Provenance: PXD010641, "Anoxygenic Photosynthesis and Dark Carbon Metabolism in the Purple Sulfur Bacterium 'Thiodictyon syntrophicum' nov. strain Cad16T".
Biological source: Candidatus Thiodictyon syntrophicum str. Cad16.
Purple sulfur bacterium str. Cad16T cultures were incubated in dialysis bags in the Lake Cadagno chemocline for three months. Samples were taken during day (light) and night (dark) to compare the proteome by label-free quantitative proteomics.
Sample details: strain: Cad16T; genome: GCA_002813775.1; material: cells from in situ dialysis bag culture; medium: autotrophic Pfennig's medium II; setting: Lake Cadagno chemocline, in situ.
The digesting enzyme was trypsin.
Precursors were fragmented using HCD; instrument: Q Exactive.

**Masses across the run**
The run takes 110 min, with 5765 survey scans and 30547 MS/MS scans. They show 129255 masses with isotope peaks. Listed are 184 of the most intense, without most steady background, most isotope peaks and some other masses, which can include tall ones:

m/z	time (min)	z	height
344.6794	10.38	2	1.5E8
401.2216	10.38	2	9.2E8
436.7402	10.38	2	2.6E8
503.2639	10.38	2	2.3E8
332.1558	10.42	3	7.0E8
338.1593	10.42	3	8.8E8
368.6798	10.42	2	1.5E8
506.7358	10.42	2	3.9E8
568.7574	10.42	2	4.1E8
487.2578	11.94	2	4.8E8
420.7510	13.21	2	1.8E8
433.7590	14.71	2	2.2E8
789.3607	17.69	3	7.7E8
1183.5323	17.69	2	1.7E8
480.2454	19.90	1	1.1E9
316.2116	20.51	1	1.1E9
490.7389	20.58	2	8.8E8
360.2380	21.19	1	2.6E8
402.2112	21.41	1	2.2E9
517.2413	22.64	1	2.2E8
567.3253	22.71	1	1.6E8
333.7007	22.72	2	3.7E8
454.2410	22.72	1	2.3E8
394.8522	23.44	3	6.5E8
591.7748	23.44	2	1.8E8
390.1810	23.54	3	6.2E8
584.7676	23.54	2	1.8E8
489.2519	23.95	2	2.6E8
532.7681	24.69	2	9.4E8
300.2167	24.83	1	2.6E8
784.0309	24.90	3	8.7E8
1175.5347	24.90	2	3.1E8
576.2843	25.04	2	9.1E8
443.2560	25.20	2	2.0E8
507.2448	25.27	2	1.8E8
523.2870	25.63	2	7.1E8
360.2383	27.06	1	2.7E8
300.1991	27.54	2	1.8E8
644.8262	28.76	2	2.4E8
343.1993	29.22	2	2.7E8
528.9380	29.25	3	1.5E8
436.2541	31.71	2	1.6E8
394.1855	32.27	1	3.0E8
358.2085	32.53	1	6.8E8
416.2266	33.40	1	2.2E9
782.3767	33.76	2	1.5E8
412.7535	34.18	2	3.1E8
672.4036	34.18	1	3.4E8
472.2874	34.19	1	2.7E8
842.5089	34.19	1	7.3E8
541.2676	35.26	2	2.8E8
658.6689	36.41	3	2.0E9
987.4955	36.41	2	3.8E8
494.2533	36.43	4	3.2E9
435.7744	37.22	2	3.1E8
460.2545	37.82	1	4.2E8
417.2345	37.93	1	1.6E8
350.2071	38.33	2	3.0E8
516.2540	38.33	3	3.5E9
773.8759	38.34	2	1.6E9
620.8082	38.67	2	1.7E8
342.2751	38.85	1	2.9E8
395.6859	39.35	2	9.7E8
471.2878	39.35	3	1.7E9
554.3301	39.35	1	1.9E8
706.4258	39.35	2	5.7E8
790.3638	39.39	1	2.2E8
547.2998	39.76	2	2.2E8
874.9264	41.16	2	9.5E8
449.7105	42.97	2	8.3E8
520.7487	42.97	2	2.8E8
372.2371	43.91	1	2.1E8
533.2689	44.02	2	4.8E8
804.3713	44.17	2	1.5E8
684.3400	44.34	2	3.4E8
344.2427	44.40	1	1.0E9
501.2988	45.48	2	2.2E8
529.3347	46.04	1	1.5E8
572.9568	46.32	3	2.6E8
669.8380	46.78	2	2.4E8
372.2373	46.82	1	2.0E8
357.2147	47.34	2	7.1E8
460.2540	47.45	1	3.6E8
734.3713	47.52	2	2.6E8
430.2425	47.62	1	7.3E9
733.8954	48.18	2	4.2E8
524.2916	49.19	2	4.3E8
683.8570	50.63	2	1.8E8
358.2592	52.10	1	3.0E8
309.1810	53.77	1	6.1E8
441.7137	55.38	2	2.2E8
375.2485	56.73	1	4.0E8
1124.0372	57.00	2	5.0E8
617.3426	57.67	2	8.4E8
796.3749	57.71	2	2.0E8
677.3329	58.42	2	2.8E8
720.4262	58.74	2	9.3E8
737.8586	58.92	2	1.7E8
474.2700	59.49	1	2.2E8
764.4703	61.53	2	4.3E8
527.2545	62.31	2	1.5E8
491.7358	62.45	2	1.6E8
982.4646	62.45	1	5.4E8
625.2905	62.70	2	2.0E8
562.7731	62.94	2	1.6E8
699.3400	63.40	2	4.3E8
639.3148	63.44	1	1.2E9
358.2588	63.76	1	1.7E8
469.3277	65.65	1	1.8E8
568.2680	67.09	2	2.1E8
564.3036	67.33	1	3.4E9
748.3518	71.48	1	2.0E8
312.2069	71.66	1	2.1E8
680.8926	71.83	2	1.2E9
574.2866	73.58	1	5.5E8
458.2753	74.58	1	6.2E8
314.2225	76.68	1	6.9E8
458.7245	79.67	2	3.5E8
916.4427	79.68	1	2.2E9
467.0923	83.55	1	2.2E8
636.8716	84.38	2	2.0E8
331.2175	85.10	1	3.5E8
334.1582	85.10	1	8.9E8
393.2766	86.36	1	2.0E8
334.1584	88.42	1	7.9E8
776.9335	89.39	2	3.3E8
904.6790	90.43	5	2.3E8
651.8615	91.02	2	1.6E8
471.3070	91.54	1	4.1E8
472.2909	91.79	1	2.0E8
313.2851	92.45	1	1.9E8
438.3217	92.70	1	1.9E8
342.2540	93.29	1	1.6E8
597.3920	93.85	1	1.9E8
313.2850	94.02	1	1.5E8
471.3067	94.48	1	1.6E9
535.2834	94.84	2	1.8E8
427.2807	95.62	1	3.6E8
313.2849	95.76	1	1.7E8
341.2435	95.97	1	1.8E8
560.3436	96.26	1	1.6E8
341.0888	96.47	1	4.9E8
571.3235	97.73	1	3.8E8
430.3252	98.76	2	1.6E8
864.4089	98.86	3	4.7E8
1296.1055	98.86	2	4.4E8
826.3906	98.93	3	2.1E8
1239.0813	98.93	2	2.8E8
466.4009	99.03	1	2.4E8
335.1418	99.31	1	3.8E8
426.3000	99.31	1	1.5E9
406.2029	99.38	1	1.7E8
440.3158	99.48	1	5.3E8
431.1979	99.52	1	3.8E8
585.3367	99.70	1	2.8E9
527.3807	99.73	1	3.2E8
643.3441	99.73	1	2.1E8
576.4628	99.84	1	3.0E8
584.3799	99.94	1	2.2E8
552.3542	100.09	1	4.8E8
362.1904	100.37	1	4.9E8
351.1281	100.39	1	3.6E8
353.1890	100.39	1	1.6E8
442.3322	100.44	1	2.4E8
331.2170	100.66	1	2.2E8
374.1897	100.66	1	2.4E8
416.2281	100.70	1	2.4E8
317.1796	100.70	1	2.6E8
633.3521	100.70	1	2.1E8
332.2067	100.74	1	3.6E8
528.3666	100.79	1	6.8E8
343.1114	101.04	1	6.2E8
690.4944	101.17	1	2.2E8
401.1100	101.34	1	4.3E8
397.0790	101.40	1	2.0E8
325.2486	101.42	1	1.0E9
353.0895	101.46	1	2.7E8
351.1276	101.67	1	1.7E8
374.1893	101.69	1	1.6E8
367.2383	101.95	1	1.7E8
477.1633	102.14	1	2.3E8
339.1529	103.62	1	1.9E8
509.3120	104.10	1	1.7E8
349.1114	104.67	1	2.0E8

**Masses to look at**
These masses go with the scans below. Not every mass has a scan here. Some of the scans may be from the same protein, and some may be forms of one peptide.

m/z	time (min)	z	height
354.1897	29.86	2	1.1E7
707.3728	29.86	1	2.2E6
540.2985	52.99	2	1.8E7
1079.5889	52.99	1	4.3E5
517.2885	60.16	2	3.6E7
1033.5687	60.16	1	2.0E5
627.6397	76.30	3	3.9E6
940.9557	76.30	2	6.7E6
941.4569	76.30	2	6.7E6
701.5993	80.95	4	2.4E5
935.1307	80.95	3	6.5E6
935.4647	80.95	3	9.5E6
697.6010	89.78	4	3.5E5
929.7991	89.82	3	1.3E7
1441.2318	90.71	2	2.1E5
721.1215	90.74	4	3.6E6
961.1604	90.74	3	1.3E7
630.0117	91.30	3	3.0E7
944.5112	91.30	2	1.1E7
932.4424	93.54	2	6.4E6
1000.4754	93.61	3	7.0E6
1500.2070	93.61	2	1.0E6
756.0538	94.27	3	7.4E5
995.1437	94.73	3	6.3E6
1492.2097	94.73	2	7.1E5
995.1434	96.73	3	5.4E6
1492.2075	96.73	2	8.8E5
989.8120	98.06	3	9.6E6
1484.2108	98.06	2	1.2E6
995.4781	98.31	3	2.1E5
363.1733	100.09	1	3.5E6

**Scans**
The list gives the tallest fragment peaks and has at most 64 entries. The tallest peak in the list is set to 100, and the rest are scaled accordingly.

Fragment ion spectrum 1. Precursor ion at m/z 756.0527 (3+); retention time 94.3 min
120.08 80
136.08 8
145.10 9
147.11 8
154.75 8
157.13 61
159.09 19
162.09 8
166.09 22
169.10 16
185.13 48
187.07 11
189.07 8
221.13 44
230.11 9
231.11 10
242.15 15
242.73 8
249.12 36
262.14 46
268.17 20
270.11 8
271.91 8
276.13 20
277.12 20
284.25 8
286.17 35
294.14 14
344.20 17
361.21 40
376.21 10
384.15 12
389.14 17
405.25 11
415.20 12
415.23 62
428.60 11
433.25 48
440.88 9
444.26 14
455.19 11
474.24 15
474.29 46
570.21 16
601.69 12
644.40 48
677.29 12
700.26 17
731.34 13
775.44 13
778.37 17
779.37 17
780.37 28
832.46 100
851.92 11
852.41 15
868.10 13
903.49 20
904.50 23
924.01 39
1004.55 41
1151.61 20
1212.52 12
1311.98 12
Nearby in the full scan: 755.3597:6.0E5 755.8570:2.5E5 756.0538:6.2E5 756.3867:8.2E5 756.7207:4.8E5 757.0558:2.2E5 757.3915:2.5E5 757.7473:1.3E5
ID: AITFLPDGNGEFTAGMGLLVDK
Match probability: 99%
Protein: Glutathione peroxidase (THSYN_16975, A0A2K8UAA4, Candidatus Thiodictyon)
Fragment annotation: 832.46: y8; 120.08: Imm-F; 415.23: b4-H2O; 157.13: a2; 185.13: b2; 433.25: b4; 644.40: y6; 474.29: y4; 262.14: y2; 221.13: int TF-CO; 1004.55: y10; 361.21: y3; 249.12: int TF; 286.17: b3; 904.50: y9 iso1; 268.17: b3-H2O; 1151.61: y11; 903.49: y9; 277.12: int EF; 570.21: int PDGNGE; 775.44: y7; 384.15: int PDGN; 405.25: a4; 187.07: int GE; 231.11: int TF-H2O; 230.11: int TAG; 147.11: y1; 270.11: int PDG; 189.07: int GM

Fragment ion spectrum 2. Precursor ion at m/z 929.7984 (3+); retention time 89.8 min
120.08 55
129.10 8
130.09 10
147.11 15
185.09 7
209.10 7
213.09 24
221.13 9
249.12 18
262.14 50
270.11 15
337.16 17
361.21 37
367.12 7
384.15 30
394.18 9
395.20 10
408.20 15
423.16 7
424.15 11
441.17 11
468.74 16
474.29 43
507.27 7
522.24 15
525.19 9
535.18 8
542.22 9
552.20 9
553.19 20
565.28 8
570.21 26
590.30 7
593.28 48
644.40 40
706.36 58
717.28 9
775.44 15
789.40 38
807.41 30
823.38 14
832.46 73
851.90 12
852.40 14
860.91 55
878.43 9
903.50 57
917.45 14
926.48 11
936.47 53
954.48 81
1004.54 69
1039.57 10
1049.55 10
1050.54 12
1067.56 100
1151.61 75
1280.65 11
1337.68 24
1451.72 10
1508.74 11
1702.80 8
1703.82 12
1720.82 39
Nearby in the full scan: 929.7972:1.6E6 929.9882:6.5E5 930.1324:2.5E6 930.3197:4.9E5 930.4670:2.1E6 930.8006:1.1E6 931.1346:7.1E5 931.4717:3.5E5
Compared with scan 1, the neutral mass is about 521.24 Da heavier. Shared peaks include that scan's y3, y4, y6, y7, y8, y9, y10 and y11. Shifted by that mass: scan 1's b2 to 706.36 (b7 here), b3 to 807.41 (b8 here), b4 to 954.48 (b9 here).
ID: AQHANAITFLPDGNGEFTAGMGLLVDK
Match probability: 99%
Protein: Glutathione peroxidase (THSYN_16975, A0A2K8UAA4, Candidatus Thiodictyon)
Fragment annotation: 1067.56: b10; 954.48: b9; 1151.61: y11; 832.46: y8; 1004.54: y10; 706.36: b7; 903.50: y9; 120.08: Imm-F; 860.91: y17^2; 936.47: b9-H2O; 262.14: y2; 593.28: b6; 474.29: y4; 644.40: y6; 1720.82: y17; 789.40: b8-H2O; 361.21: y3; 384.15: int PDGN; 807.41: b8; 570.21: int PDGNGE; 1337.68: y13; 213.09: int PD; 249.12: int TF; 337.16: b3; 468.74: b9-H2O^2; 147.11: y1; 522.24: b5; 775.44: y7; 270.11: int PDG; 408.20: b4; 852.40: y17-NH3^2; 917.45: y18^2; 1703.82: y17-H2O iso1; 1050.54: b10-NH3; 851.90: y17-H2O^2; 1508.74: y15; 1280.65: y12; 441.17: int PDGNG; 926.48: a9; 395.20: b8-H2O^2; 130.09: y1-NH3; 1049.55: b10-H2O; 1451.72: y14; 1039.57: a10; 394.18: int HANA; 221.13: int TF-CO; 565.28: a6; 1702.80: y17-H2O; 129.10: y1-H2O; 209.10: int HA; 185.09: int PD-CO

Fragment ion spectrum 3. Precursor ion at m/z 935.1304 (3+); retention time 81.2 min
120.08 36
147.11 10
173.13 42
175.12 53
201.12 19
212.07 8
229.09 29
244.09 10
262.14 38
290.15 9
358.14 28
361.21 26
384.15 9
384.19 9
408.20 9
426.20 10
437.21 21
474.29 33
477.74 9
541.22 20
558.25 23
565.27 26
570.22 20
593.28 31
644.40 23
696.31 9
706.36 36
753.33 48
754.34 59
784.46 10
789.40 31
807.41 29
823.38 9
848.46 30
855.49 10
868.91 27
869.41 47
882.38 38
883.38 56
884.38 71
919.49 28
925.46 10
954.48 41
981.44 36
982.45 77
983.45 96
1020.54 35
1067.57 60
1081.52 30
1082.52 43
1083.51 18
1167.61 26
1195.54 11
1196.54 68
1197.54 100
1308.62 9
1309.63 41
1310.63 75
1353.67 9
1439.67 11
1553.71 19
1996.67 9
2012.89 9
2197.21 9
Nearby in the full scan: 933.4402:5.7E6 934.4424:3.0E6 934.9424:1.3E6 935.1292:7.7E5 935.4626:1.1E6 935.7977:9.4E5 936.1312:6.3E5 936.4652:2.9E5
Compared with scan 2, the neutral mass is about 16.00 Da heavier. Shared peaks include that scan's b8, b9, b10, y1, y2, y3, y4 and y6. Moved by the same mass: scan 2's y8 to 848.46, y9 to 919.49, y10 to 1020.54, y11 to 1167.61, y13 to 1353.67.
ID: AQHANAITFLPDGNGEFTAGM(ox)GLLVDK
Match probability: 99%
Protein: Glutathione peroxidase (THSYN_16975, A0A2K8UAA4, Candidatus Thiodictyon)
Fragment annotation: 1067.57: b10; 869.41: y17^2 iso1; 954.48: b9; 262.14: y2; 120.08: Imm-F; 706.36: b7; 1020.54: y10; 474.29: y4; 789.40: b8-H2O; 593.28: b6; 848.46: y8; 807.41: b8; 229.09: int GNG; 358.14: int GNGE; 919.49: y9; 868.91: y17^2; 361.21: y3; 1167.61: y11; 644.40: y6; 570.22: int PDGNGE; 855.49: y9-CH4SO; 784.46: y8-CH4SO; 147.11: y1; 925.46: y18^2; 1353.67: y13; 477.74: b9^2; 408.20: b4; 384.15: int PDGN

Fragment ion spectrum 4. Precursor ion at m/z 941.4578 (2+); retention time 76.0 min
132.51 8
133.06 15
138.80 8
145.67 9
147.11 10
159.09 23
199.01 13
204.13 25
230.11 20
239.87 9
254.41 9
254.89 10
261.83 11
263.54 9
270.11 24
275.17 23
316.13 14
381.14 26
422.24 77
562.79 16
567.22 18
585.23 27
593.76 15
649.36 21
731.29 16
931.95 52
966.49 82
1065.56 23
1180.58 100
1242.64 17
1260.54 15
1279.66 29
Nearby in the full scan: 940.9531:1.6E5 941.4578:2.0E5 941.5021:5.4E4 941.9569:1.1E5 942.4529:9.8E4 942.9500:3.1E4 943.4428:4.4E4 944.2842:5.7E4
ID: QGTEWVDVTTDQVFAGK picked at isotope +1
Match probability: 99%
Protein: Glutathione peroxidase (THSYN_16975, A0A2K8UAA4, Candidatus Thiodictyon)
Fragment annotation: 1180.58: y11; 966.49: y9; 422.24: y4; 931.95: precursor-H2O^2; 1279.66: y12; 585.23: b5-NH3; 204.13: y2; 270.11: b3-NH3; 1065.56: y10; 275.17: y3; 159.09: Imm-W; 649.36: y6; 316.13: int EW; 147.11: y1

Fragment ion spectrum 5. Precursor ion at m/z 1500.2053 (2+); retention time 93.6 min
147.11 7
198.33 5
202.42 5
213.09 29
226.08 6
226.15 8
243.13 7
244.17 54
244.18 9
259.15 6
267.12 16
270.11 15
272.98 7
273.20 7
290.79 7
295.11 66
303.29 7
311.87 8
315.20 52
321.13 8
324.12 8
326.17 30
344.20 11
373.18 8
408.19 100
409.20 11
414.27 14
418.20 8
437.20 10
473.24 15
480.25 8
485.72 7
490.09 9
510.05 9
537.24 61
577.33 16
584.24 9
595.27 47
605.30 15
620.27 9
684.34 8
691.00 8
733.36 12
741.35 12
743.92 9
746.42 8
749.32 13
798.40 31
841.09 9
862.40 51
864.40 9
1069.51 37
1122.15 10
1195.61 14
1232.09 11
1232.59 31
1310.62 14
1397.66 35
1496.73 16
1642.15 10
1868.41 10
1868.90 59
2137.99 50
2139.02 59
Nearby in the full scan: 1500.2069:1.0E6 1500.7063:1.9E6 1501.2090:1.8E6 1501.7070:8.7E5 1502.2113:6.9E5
ID: M(ox)FIEPDLPGDPFQVSDADTM(ox)LAYVAPK
Match probability: 99%
Protein: Glutathione peroxidase (THSYN_16975, A0A2K8UAA4, Candidatus Thiodictyon)
Fragment annotation: 408.19: b3; 295.11: b2; 537.24: b4; 1868.90: y17; 244.17: y2; 315.20: y3; 862.40: b7; 595.27: int PDLPGD; 1069.51: y20^2; 1397.66: y13; 798.40: b7-CH4SO; 326.17: int PDL; 213.09: int PD; 577.33: y5; 1496.73: y14; 267.12: a2; 473.24: b4-CH4SO; 270.11: int PGD; 1195.61: y11; 1310.62: y12; 414.27: y4; 749.32: b6; 1232.09: y23^2; 344.20: b3-CH4SO; 373.18: int PFQ; 480.25: int PDLPG; 226.15: y2-H2O; 243.13: int IE; 147.11: y1

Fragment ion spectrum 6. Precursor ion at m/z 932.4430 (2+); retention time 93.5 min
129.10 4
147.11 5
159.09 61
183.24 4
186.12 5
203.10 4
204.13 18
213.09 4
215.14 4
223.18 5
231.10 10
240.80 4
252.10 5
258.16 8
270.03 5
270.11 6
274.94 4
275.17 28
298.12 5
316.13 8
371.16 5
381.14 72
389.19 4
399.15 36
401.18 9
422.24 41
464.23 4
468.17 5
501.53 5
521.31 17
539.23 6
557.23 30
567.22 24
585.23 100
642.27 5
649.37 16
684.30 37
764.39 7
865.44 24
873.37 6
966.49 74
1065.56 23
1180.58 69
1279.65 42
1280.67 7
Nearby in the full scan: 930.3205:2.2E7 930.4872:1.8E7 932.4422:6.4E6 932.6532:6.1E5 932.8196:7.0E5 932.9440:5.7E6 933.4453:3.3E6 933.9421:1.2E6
ID: (pyro)-QGTEWVDVTTDQVFAGK
Match probability: 99%
Protein: Glutathione peroxidase (THSYN_16975, A0A2K8UAA4, Candidatus Thiodictyon)
Fragment annotation: 585.23: b5; 966.49: y9; 381.14: b4-H2O; 1180.58: y11; 159.09: Imm-W; 1279.65: y12; 422.24: y4; 684.30: b6; 399.15: b4; 557.23: a5; 275.17: y3; 865.44: y8; 567.22: b5-H2O; 1065.56: y10; 204.13: y2; 521.31: y5; 649.37: y6; 231.10: int TE; 401.18: int WVD; 316.13: int EW; 764.39: y7; 270.11: b3; 147.11: y1; 298.12: int EW-H2O; 371.16: a4; 252.10: b3-H2O; 186.12: y2-H2O; 213.09: int TE-H2O; 129.10: y1-H2O; 203.10: int TT

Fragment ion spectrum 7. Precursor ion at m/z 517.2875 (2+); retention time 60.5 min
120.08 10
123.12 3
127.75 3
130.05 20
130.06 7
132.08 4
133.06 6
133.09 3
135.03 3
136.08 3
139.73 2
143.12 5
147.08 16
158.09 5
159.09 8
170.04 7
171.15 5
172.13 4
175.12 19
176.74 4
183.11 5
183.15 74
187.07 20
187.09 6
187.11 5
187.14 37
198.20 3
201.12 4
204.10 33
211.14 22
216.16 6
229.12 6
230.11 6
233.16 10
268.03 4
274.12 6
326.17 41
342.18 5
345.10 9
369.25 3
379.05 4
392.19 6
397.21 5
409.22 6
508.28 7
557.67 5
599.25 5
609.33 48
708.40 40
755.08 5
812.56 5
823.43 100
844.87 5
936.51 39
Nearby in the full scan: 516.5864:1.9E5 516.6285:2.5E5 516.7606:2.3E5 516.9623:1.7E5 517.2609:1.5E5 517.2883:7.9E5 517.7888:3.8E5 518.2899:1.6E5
ID: PLDVTVFSR
Match probability: 99%
Protein: Glutathione peroxidase (THSYN_16975, A0A2K8UAA4, Candidatus Thiodictyon)
Fragment annotation: 823.43: y7; 183.15: a2; 609.33: y5; 326.17: b3; 708.40: y6; 936.51: y8; 211.14: b2; 175.12: y1; 120.08: Imm-F; 508.28: y4; 409.22: y3; 392.19: y3-NH3; 229.12: int LD; 158.09: y1-NH3; 183.11: int VT-H2O; 201.12: int VT

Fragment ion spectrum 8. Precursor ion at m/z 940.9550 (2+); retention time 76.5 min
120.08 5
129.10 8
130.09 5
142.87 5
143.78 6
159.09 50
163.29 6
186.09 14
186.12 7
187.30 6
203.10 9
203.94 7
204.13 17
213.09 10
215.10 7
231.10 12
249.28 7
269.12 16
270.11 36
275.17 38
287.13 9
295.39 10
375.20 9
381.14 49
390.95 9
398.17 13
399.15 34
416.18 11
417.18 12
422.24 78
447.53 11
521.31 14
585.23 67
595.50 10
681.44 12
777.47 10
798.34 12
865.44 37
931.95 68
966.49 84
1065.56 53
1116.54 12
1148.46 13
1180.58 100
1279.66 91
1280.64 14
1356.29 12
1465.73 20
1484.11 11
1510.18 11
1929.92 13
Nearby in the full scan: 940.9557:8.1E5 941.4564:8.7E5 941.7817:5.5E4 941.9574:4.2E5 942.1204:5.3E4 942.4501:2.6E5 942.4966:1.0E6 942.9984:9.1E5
Relative to scan 6, this peptide measures about 17.02 Da heavier. Shared peaks include scan 6's y3, y4, y5, y8, y9, y10, y11 and y12. Moved by the same mass: that scan's b3 to 287.13, b4 to 416.18.
ID: QGTEWVDVTTDQVFAGK
Match probability: 99%
Protein: Glutathione peroxidase (THSYN_16975, A0A2K8UAA4, Candidatus Thiodictyon)
Fragment annotation: 1180.58: y11; 1279.66: y12; 966.49: y9; 422.24: y4; 931.95: precursor-H2O^2; 585.23: b5-NH3; 1065.56: y10; 159.09: Imm-W; 275.17: y3; 865.44: y8; 270.11: b3-NH3; 399.15: b4-NH3; 1465.73: y13; 204.13: y2; 269.12: b3-H2O; 521.31: y5; 186.09: b2; 398.17: b4-H2O; 417.18: int TEW; 798.34: b7-H2O; 231.10: int TE; 416.18: b4; 213.09: int TE-H2O; 287.13: b3; 375.20: int QVF; 203.10: int TT; 129.10: y1-H2O; 215.10: int VD; 186.12: y2-H2O; 130.09: y1-NH3; 120.08: Imm-F

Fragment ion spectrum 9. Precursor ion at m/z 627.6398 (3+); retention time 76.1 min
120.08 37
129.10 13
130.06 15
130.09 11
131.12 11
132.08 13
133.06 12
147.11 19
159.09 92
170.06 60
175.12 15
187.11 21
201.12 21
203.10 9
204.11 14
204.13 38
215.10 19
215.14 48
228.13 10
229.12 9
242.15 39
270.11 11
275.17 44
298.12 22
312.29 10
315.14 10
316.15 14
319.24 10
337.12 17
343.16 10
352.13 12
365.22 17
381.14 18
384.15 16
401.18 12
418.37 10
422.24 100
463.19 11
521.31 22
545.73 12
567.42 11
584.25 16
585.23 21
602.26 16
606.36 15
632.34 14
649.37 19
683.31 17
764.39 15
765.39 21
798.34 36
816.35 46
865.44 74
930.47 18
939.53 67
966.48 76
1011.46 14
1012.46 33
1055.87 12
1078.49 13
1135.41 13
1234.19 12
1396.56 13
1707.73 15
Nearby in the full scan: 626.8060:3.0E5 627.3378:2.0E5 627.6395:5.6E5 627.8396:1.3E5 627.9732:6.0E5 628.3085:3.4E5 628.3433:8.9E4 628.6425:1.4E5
The same neutral mass as scan 8, at another charge and at about the same time. Recurring here: that scan's y2, y3, y4, y5, y8 and y9.
ID: QGTEWVDVTTDQVFAGK
Match probability: 99%
Protein: Glutathione peroxidase (THSYN_16975, A0A2K8UAA4, Candidatus Thiodictyon)
Fragment annotation: 422.24: y4; 159.09: Imm-W; 966.48: y9; 865.44: y8; 816.35: b7; 275.17: y3; 204.13: y2; 120.08: Imm-F; 798.34: b7-H2O; 521.31: y5; 201.12: int VT; 585.23: b5-NH3; 187.11: y2-NH3; 147.11: y1; 215.10: int VD; 649.37: y6; 683.31: b6-H2O; 602.26: b5; 584.25: b5-H2O; 764.39: y7; 632.34: y6-NH3; 316.15: int DVT; 129.10: y1-H2O; 401.18: int WVD; 130.09: y1-NH3; 270.11: b3-NH3; 228.13: int QV; 343.16: int DQV; 203.10: int TT

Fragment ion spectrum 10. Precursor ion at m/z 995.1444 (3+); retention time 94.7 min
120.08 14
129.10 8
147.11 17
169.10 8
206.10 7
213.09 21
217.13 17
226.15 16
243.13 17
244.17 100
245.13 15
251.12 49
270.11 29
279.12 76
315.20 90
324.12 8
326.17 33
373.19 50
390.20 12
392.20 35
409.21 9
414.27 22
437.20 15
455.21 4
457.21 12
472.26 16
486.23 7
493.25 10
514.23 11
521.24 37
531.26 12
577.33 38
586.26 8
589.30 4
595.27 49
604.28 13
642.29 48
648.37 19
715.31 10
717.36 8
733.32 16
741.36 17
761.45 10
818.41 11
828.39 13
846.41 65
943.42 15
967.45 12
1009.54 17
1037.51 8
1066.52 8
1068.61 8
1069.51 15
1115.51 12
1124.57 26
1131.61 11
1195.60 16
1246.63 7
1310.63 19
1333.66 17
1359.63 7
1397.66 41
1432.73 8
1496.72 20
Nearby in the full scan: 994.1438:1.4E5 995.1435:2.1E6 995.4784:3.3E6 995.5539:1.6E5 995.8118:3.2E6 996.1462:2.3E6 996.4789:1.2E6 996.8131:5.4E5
Relative to scan 5, the neutral mass is about 15.98 Da lighter. The peaks in common include scan 5's y3, y4, y5, y11, y12, y13, y14 and y20^2. Shifted by that mass: scan 5's b3 to 392.20, b4 to 521.24, b6 to 733.32, b7 to 846.41.
ID: MFIEPDLPGDPFQVSDADTM(ox)LAYVAPK
Match probability: 99%
Protein: Glutathione peroxidase (THSYN_16975, A0A2K8UAA4, Candidatus Thiodictyon)
Fragment annotation: 244.17: y2; 315.20: y3; 279.12: b2; 846.41: b7; 373.19: int PFQ; 251.12: a2; 595.27: int PDLPGD; 642.29: int PGDPFQ; 1397.66: y13; 577.33: y5; 521.24: b4; 392.20: b3; 326.17: int PDL; 270.11: int PGD; 1124.57: y10; 414.27: y4; 213.09: int PD; 1496.72: y14; 1310.63: y12; 648.37: y6; 217.13: int PF-CO; 1009.54: y9; 147.11: y1; 243.13: int IE; 1333.66: y13-CH4SO; 733.32: b6; 472.26: int PFQV; 226.15: y2-H2O; 1195.60: y11; 245.13: int PF; 1069.51: y20^2; 120.08: Imm-F; 828.39: b7-H2O; 1115.51: b10; 390.20: int FIE; 514.23: int PGDPF; 818.41: a7; 1131.61: y11-CH4SO; 715.31: b6-H2O; 493.25: a4; 761.45: y7; 169.10: int AP; 1432.73: y14-CH4SO; 1037.51: y20-CH4SO^2; 129.10: y1-H2O; 1246.63: y12-CH4SO; 1359.63: b12; 455.21: int IEPD; 589.30: y11-H2O^2

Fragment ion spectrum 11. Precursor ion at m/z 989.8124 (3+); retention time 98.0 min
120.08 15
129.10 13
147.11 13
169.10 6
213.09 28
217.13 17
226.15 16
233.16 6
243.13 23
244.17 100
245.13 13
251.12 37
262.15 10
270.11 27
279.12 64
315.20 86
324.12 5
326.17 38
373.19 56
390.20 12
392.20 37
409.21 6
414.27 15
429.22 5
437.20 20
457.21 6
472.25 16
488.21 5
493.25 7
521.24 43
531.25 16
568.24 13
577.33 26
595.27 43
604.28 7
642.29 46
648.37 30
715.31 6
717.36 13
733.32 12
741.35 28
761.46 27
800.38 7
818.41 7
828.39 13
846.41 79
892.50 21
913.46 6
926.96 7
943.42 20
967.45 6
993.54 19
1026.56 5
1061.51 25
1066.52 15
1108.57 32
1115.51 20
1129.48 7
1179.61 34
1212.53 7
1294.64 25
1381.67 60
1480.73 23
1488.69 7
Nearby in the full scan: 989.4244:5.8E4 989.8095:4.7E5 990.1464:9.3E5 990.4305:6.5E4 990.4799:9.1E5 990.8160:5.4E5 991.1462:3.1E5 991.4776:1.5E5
Against scan 10, the neutral mass is about 16.00 Da lighter. Recurring here: that scan's b10, y1, y2, y3, y4, y5, y6 and y7. Moved by the same mass: that scan's y9 to 993.54, y10 to 1108.57, y11 to 1179.61, y12 to 1294.64, y13 to 1381.67.
ID: MFIEPDLPGDPFQVSDADTMLAYVAPK
Match probability: 99%
Protein: Glutathione peroxidase (THSYN_16975, A0A2K8UAA4, Candidatus Thiodictyon)
Fragment annotation: 244.17: y2; 315.20: y3; 846.41: b7; 279.12: b2; 1381.67: y13; 373.19: int PFQ; 642.29: int PGDPFQ; 595.27: int PDLPGD; 521.24: b4; 326.17: int PDL; 251.12: a2; 392.20: b3; 1179.61: y11; 1108.57: y10; 648.37: y6; 213.09: int PD; 270.11: int PGD; 761.46: y7; 577.33: y5; 1294.64: y12; 1061.51: y20^2; 243.13: int IE; 1480.73: y14; 892.50: y8; 1115.51: b10; 993.54: y9; 217.13: int PF-CO; 472.25: int PFQV; 226.15: y2-H2O; 120.08: Imm-F; 414.27: y4; 147.11: y1; 828.39: b7-H2O; 129.10: y1-H2O; 245.13: int PF; 390.20: int FIE; 733.32: b6; 493.25: a4; 926.96: y17^2; 818.41: a7; 715.31: b6-H2O; 169.10: int AP; 488.21: int DPFQ

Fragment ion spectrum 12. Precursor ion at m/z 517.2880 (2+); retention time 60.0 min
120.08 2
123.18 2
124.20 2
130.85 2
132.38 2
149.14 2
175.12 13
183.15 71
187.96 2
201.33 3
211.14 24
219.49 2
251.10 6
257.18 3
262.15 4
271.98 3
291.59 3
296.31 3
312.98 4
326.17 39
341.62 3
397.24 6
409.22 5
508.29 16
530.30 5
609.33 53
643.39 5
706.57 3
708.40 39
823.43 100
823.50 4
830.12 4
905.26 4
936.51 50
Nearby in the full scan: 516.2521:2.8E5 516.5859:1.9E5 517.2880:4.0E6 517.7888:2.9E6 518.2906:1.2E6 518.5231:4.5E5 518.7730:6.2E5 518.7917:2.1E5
The same precursor as scan 7. Recurring here: that scan's b3, y1, y3, y4, y5, y6, y7 and y8.
ID: PLDVTVFSR
Match probability: 99%
Protein: Glutathione peroxidase (THSYN_16975, A0A2K8UAA4, Candidatus Thiodictyon)
Fragment annotation: 823.43: y7; 183.15: a2; 609.33: y5; 936.51: y8; 326.17: b3; 708.40: y6; 211.14: b2; 508.29: y4; 175.12: y1; 409.22: y3; 262.15: y2; 120.08: Imm-F

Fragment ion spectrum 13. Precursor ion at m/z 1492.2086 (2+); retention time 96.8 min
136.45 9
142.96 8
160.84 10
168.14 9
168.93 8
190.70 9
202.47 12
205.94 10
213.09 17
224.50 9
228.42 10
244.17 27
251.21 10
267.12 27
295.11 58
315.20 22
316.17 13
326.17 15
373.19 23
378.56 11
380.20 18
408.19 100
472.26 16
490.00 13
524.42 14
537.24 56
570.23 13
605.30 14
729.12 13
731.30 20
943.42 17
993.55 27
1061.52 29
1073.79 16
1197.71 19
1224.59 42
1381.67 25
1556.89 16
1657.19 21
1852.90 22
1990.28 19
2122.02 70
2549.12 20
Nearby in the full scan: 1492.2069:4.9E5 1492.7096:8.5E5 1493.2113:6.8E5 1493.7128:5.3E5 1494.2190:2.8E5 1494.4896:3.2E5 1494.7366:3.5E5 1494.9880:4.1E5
Relative to scan 5, the neutral mass is about 15.99 Da lighter. Shared peaks include that scan's b2, b3, b4, y2 and y3. Shifted by that mass, divided by the ion's charge: scan 5's y13 to 1381.67, y17 to 1852.90, y20^2 to 1061.52.
ID: M(ox)FIEPDLPGDPFQVSDADTMLAYVAPK
Match probability: 90%
Protein: Glutathione peroxidase (THSYN_16975, A0A2K8UAA4, Candidatus Thiodictyon)
Fragment annotation: 408.19: b3; 2122.02: y20; 295.11: b2; 537.24: b4; 1061.52: y20^2; 267.12: a2; 993.55: y9; 244.17: y2; 1381.67: y13; 373.19: int PFQ; 315.20: y3; 1852.90: y17; 731.30: b6-H2O; 380.20: a3; 213.09: int PD; 472.26: int PFQV; 326.17: int PDL; 316.17: int MLA

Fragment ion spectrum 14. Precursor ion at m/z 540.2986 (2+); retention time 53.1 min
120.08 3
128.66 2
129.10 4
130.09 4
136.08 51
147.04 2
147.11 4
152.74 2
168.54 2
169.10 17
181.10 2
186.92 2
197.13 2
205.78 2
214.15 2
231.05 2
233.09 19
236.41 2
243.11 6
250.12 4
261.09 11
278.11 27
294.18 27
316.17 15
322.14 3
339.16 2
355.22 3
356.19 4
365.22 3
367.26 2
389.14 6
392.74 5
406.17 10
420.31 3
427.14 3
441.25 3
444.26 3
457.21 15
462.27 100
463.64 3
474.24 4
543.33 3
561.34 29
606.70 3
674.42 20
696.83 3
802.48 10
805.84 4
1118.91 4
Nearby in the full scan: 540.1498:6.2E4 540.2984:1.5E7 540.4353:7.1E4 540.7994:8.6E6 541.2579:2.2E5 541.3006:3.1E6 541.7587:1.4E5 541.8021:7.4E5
ID: YNQLVPAFK
Match probability: 99%
Protein: Glutathione peroxidase (THSYN_16975, A0A2K8UAA4, Candidatus Thiodictyon)
Fragment annotation: 462.27: y4; 136.08: Imm-Y; 561.34: y5; 278.11: b2; 294.18: y2; 674.42: y6; 169.10: int PA; 316.17: int PAF; 261.09: b2-NH3; 406.17: b3; 802.48: y7; 389.14: b3-NH3; 243.11: int NQ; 147.11: y1; 356.19: int NQL; 250.12: a2; 130.09: y1-NH3; 129.10: y1-H2O; 120.08: Imm-F; 444.26: y4-H2O; 365.22: y3; 197.13: int VP

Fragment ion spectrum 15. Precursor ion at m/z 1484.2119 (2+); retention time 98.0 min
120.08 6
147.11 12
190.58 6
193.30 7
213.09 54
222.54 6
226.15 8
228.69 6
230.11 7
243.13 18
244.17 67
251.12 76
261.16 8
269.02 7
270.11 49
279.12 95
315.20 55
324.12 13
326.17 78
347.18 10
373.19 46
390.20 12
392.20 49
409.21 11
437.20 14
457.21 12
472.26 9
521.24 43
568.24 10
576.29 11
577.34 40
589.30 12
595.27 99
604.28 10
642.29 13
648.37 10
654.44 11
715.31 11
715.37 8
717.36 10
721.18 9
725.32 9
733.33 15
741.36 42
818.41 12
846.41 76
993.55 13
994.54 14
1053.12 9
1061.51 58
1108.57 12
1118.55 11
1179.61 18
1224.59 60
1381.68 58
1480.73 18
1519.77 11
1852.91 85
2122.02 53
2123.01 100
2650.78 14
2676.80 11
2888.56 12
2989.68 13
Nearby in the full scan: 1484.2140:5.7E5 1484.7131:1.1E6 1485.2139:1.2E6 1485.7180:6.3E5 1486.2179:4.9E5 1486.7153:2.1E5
Same neutral mass as scan 11, in a different charge state and at about the same time. The peaks in common include scan 11's y5, y6, y9, y10, y11, y13, y14 and y20^2.
ID: MFIEPDLPGDPFQVSDADTMLAYVAPK
Match probability: 99%
Protein: Glutathione peroxidase (THSYN_16975, A0A2K8UAA4, Candidatus Thiodictyon)
Fragment annotation: 2123.01: y20 iso1; 595.27: int PDLPGD; 279.12: b2; 1852.91: y17; 326.17: int PDL; 846.41: b7; 251.12: a2; 244.17: y2; 1061.51: y20^2; 1381.68: y13; 315.20: y3; 213.09: int PD; 2122.02: y20; 270.11: int PGD; 392.20: b3; 373.19: int PFQ; 521.24: b4; 577.34: y5; 243.13: int IE; 1480.73: y14; 1179.61: y11; 733.33: b6; 642.29: int PGDPFQ; 993.55: y9; 390.20: int FIE; 1108.57: y10; 147.11: y1; 818.41: a7; 715.31: b6-H2O; 648.37: y6; 472.26: int PFQV; 226.15: y2-H2O; 261.16: int FI; 120.08: Imm-F

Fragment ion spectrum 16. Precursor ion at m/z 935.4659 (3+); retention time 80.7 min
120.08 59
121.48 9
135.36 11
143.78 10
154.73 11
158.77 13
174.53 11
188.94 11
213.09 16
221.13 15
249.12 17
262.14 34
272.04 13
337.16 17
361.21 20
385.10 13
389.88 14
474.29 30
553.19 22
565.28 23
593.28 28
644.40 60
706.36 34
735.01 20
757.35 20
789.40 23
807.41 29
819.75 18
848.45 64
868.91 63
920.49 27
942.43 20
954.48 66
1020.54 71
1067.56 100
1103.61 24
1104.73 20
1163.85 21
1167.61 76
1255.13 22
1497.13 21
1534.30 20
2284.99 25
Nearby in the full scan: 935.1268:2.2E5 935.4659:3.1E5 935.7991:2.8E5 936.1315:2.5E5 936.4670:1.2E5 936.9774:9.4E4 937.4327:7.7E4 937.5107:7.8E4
ID: AQHANAITFLPDGNGEFTAGM(ox)GLLVDK picked at isotope +1
Match probability: 99%
Protein: Glutathione peroxidase (THSYN_16975, A0A2K8UAA4, Candidatus Thiodictyon)
Fragment annotation: 1067.56: b10; 1167.61: y11; 1020.54: y10; 954.48: b9; 848.45: y8; 868.91: y17^2; 644.40: y6; 120.08: Imm-F; 262.14: y2; 706.36: b7; 474.29: y4; 807.41: b8; 593.28: b6; 1103.61: y11-CH4SO; 789.40: b8-H2O; 565.28: a6; 361.21: y3; 337.16: b3; 249.12: int TF; 213.09: int PD; 221.13: int TF-CO

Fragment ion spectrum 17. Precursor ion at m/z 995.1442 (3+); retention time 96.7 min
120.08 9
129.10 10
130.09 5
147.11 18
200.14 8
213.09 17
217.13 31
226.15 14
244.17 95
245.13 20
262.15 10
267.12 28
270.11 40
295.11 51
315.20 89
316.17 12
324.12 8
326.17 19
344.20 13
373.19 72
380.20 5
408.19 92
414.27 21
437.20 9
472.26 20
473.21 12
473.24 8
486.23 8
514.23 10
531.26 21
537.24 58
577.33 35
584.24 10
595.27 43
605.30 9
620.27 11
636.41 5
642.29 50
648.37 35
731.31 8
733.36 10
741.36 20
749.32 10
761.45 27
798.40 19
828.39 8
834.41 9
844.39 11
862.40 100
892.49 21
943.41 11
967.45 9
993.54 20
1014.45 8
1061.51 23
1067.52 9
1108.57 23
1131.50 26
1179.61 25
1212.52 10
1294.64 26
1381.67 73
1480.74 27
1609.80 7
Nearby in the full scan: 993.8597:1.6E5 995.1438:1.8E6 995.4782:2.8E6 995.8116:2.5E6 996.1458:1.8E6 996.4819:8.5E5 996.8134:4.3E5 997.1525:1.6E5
The same precursor as scan 10, but 2 min later. A modification may sit on another residue here, which would move the fragments between the two sites. Recurring here: that scan's y1, y2, y3, y4, y5, y6 and y7.
ID: M(ox)FIEPDLPGDPFQVSDADTMLAYVAPK
Match probability: 99%
Protein: Glutathione peroxidase (THSYN_16975, A0A2K8UAA4, Candidatus Thiodictyon)
Fragment annotation: 862.40: b7; 244.17: y2; 408.19: b3; 315.20: y3; 1381.67: y13; 373.19: int PFQ; 537.24: b4; 295.11: b2; 642.29: int PGDPFQ; 595.27: int PDLPGD; 270.11: int PGD; 648.37: y6; 577.33: y5; 217.13: int PF-CO; 267.12: a2; 761.45: y7; 1480.74: y14; 1131.50: b10; 1294.64: y12; 1179.61: y11; 1108.57: y10; 1061.51: y20^2; 414.27: y4; 892.49: y8; 993.54: y9; 245.13: int PF; 472.26: int PFQV; 798.40: b7-CH4SO; 326.17: int PDL; 147.11: y1; 213.09: int PD; 226.15: y2-H2O; 344.20: b3-CH4SO; 844.39: b7-H2O; 129.10: y1-H2O; 749.32: b6; 514.23: int PGDPF; 834.41: a7; 120.08: Imm-F; 731.31: b6-H2O; 473.24: b4-CH4SO; 130.09: y1-NH3; 380.20: a3

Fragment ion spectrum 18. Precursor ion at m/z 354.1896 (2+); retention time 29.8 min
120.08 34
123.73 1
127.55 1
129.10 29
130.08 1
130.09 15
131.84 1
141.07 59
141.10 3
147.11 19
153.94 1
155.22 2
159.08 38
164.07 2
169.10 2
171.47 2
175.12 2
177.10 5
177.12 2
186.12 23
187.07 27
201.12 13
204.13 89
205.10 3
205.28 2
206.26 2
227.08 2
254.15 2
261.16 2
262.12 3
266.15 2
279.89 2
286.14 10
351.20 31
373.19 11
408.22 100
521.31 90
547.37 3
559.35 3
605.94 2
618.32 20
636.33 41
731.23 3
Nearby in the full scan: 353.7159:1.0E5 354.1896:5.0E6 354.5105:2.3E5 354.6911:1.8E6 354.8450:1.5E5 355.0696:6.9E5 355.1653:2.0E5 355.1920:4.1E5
ID: ADLGFGK
Match probability: 99%
Protein: Glutathione peroxidase (THSYN_16975, A0A2K8UAA4, Candidatus Thiodictyon)
Fragment annotation: 408.22: y4; 521.31: y5; 204.13: y2; 636.33: y6; 159.08: a2; 120.08: Imm-F; 351.20: y3; 129.10: y1-H2O; 187.07: b2; 186.12: y2-H2O; 618.32: y6-H2O; 147.11: y1; 130.09: y1-NH3; 286.14: int DLG; 177.10: int GF-CO; 262.12: int GFG; 205.10: int GF; 261.16: y5^2

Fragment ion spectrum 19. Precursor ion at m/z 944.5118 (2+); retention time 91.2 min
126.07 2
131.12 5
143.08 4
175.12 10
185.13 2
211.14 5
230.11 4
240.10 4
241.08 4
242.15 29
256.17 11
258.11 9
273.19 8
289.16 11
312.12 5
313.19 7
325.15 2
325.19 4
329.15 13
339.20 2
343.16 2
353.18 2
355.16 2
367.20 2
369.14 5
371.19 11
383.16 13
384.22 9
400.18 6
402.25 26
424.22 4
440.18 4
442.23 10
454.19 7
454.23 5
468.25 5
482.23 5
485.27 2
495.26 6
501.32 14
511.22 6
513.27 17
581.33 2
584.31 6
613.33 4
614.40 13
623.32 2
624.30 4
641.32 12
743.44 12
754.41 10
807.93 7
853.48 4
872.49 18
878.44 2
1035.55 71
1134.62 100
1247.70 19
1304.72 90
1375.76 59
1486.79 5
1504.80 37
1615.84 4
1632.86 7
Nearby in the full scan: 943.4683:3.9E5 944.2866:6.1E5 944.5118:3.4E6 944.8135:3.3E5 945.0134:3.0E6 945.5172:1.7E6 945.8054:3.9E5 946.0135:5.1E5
ID: AALQEAGIVYEELVLNR
Match probability: 99%
Protein: Glutathione peroxidase (THSYN_16975, A0A2K8UAA4, Candidatus Thiodictyon)
Fragment annotation: 1134.62: y9; 1304.72: y11; 1035.55: y8; 1375.76: y12; 1504.80: y13; 242.15: int LQ; 402.25: y3; 1247.70: y10; 872.49: y7; 513.27: b5; 501.32: y4; 614.40: y5; 329.15: int QEA; 641.32: b7; 743.44: y6; 371.19: int LQE; 289.16: y2; 256.17: b3; 442.23: int ALQE; 754.41: b8; 175.12: y1; 258.11: int QE; 384.22: b4; 313.19: int ALQ; 807.93: y14-H2O^2; 1632.86: y14; 584.31: b6; 495.26: b5-H2O; 1486.79: b14; 624.30: b7-NH3; 853.48: b9; 1615.84: y14-NH3; 143.08: b2; 240.10: int QE-H2O; 230.11: int QE-CO; 613.33: a7; 353.18: int LQE-H2O; 623.32: b7-H2O; 485.27: a5; 367.20: b4-NH3; 185.13: int AL

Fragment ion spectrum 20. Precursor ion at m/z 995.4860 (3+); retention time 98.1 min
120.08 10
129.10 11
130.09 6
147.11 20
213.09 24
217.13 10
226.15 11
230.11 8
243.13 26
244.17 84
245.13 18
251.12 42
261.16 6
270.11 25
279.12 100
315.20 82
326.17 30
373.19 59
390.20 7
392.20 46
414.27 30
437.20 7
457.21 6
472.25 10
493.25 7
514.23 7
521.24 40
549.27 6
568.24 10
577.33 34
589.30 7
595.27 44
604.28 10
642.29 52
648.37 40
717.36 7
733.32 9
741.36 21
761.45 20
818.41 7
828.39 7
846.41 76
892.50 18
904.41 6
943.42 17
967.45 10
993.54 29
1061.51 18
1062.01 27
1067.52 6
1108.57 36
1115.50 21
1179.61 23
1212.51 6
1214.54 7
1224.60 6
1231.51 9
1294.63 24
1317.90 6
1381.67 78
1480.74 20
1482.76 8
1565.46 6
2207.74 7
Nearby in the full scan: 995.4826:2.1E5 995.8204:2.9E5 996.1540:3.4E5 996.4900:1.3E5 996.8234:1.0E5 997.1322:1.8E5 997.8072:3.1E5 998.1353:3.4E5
ID: MFIEPDLPGDP(ox)FQVSDADTMLAYVAPK picked at isotope +1
Match probability: 65%
Runners-up: MFIEPDLP(ox)GDPFQVSDADTMLAYVAPK picked at isotope +1 (20%)
Localization is not certain.
Protein: Glutathione peroxidase (THSYN_16975, A0A2K8UAA4, Candidatus Thiodictyon)
Fragment annotation (first sequence): 279.12: b2; 244.17: y2; 315.20: y3; 1381.67: y13; 846.41: b7; 392.20: b3; 595.27: int PDLPGD; 251.12: a2; 521.24: b4; 648.37: y6; 1108.57: y10; 577.33: y5; 414.27: y4; 326.17: int PDL; 993.54: y9; 243.13: int IE; 270.11: int PGD; 213.09: int PD; 1294.63: y12; 1179.61: y11; 1115.50: b10; 1480.74: y14; 147.11: y1; 761.45: y7; 892.50: y8; 226.15: y2-H2O; 129.10: y1-H2O; 120.08: Imm-F; 733.32: b6; 818.41: a7; 828.39: b7-H2O; 493.25: a4; 390.20: int FIE; 130.09: y1-NH3; 261.16: int FI

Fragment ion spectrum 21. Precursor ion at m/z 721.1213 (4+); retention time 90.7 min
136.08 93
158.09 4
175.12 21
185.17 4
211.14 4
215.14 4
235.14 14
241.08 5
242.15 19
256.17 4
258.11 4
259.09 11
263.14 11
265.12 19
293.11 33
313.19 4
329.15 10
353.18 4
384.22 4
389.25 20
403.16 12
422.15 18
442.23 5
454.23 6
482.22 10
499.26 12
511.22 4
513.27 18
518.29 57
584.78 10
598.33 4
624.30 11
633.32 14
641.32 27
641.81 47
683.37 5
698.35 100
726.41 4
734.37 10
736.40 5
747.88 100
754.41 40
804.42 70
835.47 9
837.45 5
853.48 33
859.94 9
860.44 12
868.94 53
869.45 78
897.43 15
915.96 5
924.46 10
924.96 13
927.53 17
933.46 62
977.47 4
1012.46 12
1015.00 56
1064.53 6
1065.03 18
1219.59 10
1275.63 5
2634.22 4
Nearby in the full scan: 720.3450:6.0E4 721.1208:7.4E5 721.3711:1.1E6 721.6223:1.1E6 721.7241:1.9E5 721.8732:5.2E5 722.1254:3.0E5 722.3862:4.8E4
Against scan 19, this peptide measures about 993.45 Da heavier. The peaks in common include that scan's b3, b4, b5, b7, b8, b9 and y1.
ID: AALQEAGIVYEELVLNRDYTDETLR
Match probability: 99%
Protein: Glutathione peroxidase (THSYN_16975, A0A2K8UAA4, Candidatus Thiodictyon)
Fragment annotation: 747.88: y12^2; 698.35: y11^2; 136.08: Imm-Y; 869.45: y14^2 iso1; 804.42: y13^2; 933.46: y15^2; 518.29: y4; 1015.00: y16^2; 868.94: y14^2; 641.81: y10^2; 754.41: b8; 853.48: b9; 293.11: int YE; 641.32: b7; 175.12: y1; 389.25: y3; 242.15: int LQ; 265.12: int YT; 513.27: b5; 422.15: int YEE; 897.43: y7; 633.32: y5; 235.14: int VY-CO; 924.96: y15-NH3^2; 499.26: int LNRD; 1012.46: y8; 860.44: y14-NH3^2; 259.09: int EE; 624.30: b7-NH3; 263.14: int VY; 584.78: y9^2; 329.15: int QEA; 734.37: y6; 924.46: y15-H2O^2; 835.47: b9-H2O; 859.94: y14-H2O^2; 1064.53: y17^2; 736.40: b8-H2O; 442.23: int ALQE; 241.08: int EE-H2O; 313.19: int ALQ; 158.09: y1-NH3; 215.14: int TL; 258.11: int QE; 726.41: a8; 384.22: b4; 256.17: b3

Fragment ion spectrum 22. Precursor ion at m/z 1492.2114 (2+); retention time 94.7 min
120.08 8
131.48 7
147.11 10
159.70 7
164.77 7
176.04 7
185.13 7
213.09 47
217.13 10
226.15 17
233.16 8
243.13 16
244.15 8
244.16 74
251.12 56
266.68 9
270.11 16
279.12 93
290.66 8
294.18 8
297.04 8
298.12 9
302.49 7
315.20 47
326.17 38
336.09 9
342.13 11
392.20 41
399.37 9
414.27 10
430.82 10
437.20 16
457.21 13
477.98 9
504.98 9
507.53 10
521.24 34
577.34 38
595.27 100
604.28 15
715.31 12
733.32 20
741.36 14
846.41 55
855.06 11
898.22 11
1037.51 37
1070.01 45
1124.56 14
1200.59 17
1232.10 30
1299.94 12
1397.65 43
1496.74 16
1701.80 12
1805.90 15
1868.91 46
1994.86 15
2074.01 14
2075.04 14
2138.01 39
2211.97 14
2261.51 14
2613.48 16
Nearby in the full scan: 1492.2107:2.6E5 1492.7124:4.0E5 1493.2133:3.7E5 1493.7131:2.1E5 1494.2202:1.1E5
Same neutral mass as scan 17, in a different charge state, but 2 min earlier. A modification may sit on another residue here, which would move the fragments between the two sites. The peaks in common include that scan's y1, y2, y3, y4 and y5.
ID: MFIEPDLPGDPFQVSDADTM(ox)LAYVAPK
Match probability: 99%
Protein: Glutathione peroxidase (THSYN_16975, A0A2K8UAA4, Candidatus Thiodictyon)
Fragment annotation: 595.27: int PDLPGD; 279.12: b2; 244.16: y2; 251.12: a2; 846.41: b7; 315.20: y3; 213.09: int PD; 1868.91: y17; 1397.65: y13; 392.20: b3; 2138.01: y20; 577.34: y5; 326.17: int PDL; 521.24: b4; 1232.10: y23^2; 733.32: b6; 226.15: y2-H2O; 243.13: int IE; 270.11: int PGD; 1124.56: y10; 2074.01: y20-CH4SO; 715.31: b6-H2O; 342.13: int EPD; 147.11: y1; 414.27: y4; 120.08: Imm-F; 185.13: int LA

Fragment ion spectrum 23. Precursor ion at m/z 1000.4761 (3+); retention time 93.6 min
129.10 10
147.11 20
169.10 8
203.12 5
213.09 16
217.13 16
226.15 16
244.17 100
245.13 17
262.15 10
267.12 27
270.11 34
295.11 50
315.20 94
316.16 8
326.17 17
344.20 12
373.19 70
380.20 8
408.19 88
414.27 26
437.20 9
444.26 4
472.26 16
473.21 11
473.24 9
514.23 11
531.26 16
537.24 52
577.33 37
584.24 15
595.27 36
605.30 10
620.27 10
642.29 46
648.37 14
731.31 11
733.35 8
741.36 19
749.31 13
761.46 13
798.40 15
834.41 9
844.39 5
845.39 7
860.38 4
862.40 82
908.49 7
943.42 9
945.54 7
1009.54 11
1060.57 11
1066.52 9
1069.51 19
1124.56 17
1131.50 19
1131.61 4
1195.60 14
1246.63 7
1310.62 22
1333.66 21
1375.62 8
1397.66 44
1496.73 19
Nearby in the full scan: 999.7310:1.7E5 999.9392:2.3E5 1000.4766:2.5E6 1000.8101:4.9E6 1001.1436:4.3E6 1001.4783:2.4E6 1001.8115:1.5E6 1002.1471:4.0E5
Same neutral mass as scan 5, in a different charge state and at about the same time. Recurring here: that scan's y3, y4, y5, y11, y12, y13, y14 and y20^2.
ID: M(ox)FIEPDLPGDPFQVSDADTM(ox)LAYVAPK
Match probability: 99%
Protein: Glutathione peroxidase (THSYN_16975, A0A2K8UAA4, Candidatus Thiodictyon)
Fragment annotation: 244.17: y2; 315.20: y3; 408.19: b3; 862.40: b7; 373.19: int PFQ; 537.24: b4; 295.11: b2; 642.29: int PGDPFQ; 1397.66: y13; 577.33: y5; 595.27: int PDLPGD; 270.11: int PGD; 267.12: a2; 414.27: y4; 1310.62: y12; 1333.66: y13-CH4SO; 147.11: y1; 1496.73: y14; 1069.51: y20^2; 1131.50: b10; 245.13: int PF; 326.17: int PDL; 1124.56: y10; 472.26: int PFQV; 213.09: int PD; 217.13: int PF-CO; 226.15: y2-H2O; 798.40: b7-CH4SO; 648.37: y6; 1195.60: y11; 761.46: y7; 749.31: b6; 344.20: b3-CH4SO; 1060.57: y10-CH4SO; 731.31: b6-H2O; 1009.54: y9; 514.23: int PGDPF; 129.10: y1-H2O; 834.41: a7; 473.24: b4-CH4SO; 380.20: a3; 1375.62: b12; 169.10: int AP; 945.54: y9-CH4SO; 908.49: y8; 1246.63: y12-CH4SO; 844.39: b7-H2O

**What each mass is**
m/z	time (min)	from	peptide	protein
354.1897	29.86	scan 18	ADLGFGK	Glutathione peroxidase (A0A2K8UAA4)
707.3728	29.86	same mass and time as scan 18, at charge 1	ADLGFGK	Glutathione peroxidase (A0A2K8UAA4)
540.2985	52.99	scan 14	YNQLVPAFK	Glutathione peroxidase (A0A2K8UAA4)
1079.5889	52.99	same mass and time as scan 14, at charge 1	YNQLVPAFK	Glutathione peroxidase (A0A2K8UAA4)
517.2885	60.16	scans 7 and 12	PLDVTVFSR	Glutathione peroxidase (A0A2K8UAA4)
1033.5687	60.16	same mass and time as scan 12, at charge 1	PLDVTVFSR	Glutathione peroxidase (A0A2K8UAA4)
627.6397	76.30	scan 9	QGTEWVDVTTDQVFAGK	Glutathione peroxidase (A0A2K8UAA4)
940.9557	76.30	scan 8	QGTEWVDVTTDQVFAGK	Glutathione peroxidase (A0A2K8UAA4)
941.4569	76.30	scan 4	QGTEWVDVTTDQVFAGK picked at isotope +1	Glutathione peroxidase (A0A2K8UAA4)
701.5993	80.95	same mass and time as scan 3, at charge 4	AQHANAITFLPDGNGEFTAGM(ox)GLLVDK	Glutathione peroxidase (A0A2K8UAA4)
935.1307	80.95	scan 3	AQHANAITFLPDGNGEFTAGM(ox)GLLVDK	Glutathione peroxidase (A0A2K8UAA4)
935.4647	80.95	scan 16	AQHANAITFLPDGNGEFTAGM(ox)GLLVDK picked at isotope +1	Glutathione peroxidase (A0A2K8UAA4)
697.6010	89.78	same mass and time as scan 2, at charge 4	AQHANAITFLPDGNGEFTAGMGLLVDK	Glutathione peroxidase (A0A2K8UAA4)
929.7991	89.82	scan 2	AQHANAITFLPDGNGEFTAGMGLLVDK	Glutathione peroxidase (A0A2K8UAA4)
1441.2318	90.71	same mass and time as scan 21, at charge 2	AALQEAGIVYEELVLNRDYTDETLR	Glutathione peroxidase (A0A2K8UAA4)
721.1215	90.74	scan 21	AALQEAGIVYEELVLNRDYTDETLR	Glutathione peroxidase (A0A2K8UAA4)
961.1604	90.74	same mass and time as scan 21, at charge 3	AALQEAGIVYEELVLNRDYTDETLR	Glutathione peroxidase (A0A2K8UAA4)
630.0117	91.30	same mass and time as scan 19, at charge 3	AALQEAGIVYEELVLNR	Glutathione peroxidase (A0A2K8UAA4)
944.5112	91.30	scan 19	AALQEAGIVYEELVLNR	Glutathione peroxidase (A0A2K8UAA4)
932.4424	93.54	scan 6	(pyro)-QGTEWVDVTTDQVFAGK	Glutathione peroxidase (A0A2K8UAA4)
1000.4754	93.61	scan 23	M(ox)FIEPDLPGDPFQVSDADTM(ox)LAYVAPK	Glutathione peroxidase (A0A2K8UAA4)
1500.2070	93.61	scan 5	M(ox)FIEPDLPGDPFQVSDADTM(ox)LAYVAPK	Glutathione peroxidase (A0A2K8UAA4)
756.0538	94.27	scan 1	AITFLPDGNGEFTAGMGLLVDK	Glutathione peroxidase (A0A2K8UAA4)
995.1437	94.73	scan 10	MFIEPDLPGDPFQVSDADTM(ox)LAYVAPK	Glutathione peroxidase (A0A2K8UAA4)
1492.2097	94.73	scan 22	MFIEPDLPGDPFQVSDADTM(ox)LAYVAPK	Glutathione peroxidase (A0A2K8UAA4)
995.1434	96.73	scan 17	M(ox)FIEPDLPGDPFQVSDADTMLAYVAPK	Glutathione peroxidase (A0A2K8UAA4)
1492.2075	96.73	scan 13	M(ox)FIEPDLPGDPFQVSDADTMLAYVAPK	Glutathione peroxidase (A0A2K8UAA4)
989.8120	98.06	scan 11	MFIEPDLPGDPFQVSDADTMLAYVAPK	Glutathione peroxidase (A0A2K8UAA4)
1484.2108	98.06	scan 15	MFIEPDLPGDPFQVSDADTMLAYVAPK	Glutathione peroxidase (A0A2K8UAA4)
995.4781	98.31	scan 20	MFIEPDLPGDP(ox)FQVSDADTMLAYVAPK picked at isotope +1 (site uncertain)	Glutathione peroxidase (A0A2K8UAA4)
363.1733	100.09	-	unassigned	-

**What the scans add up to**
- Scans 1, 2, 3, 4, 5, 6, 7, 8, 9, 10, 11, 12, 13, 14, 15, 16, 17, 18, 19, 20, 21, 22 and 23: 9 peptides of Glutathione peroxidase (THSYN_16975, A0A2K8UAA4, Candidatus Thiodictyon). These scans cover residues 19-35, 58-66, 90-123, 140-166, 170-178 and 189-213 of its 246 residues.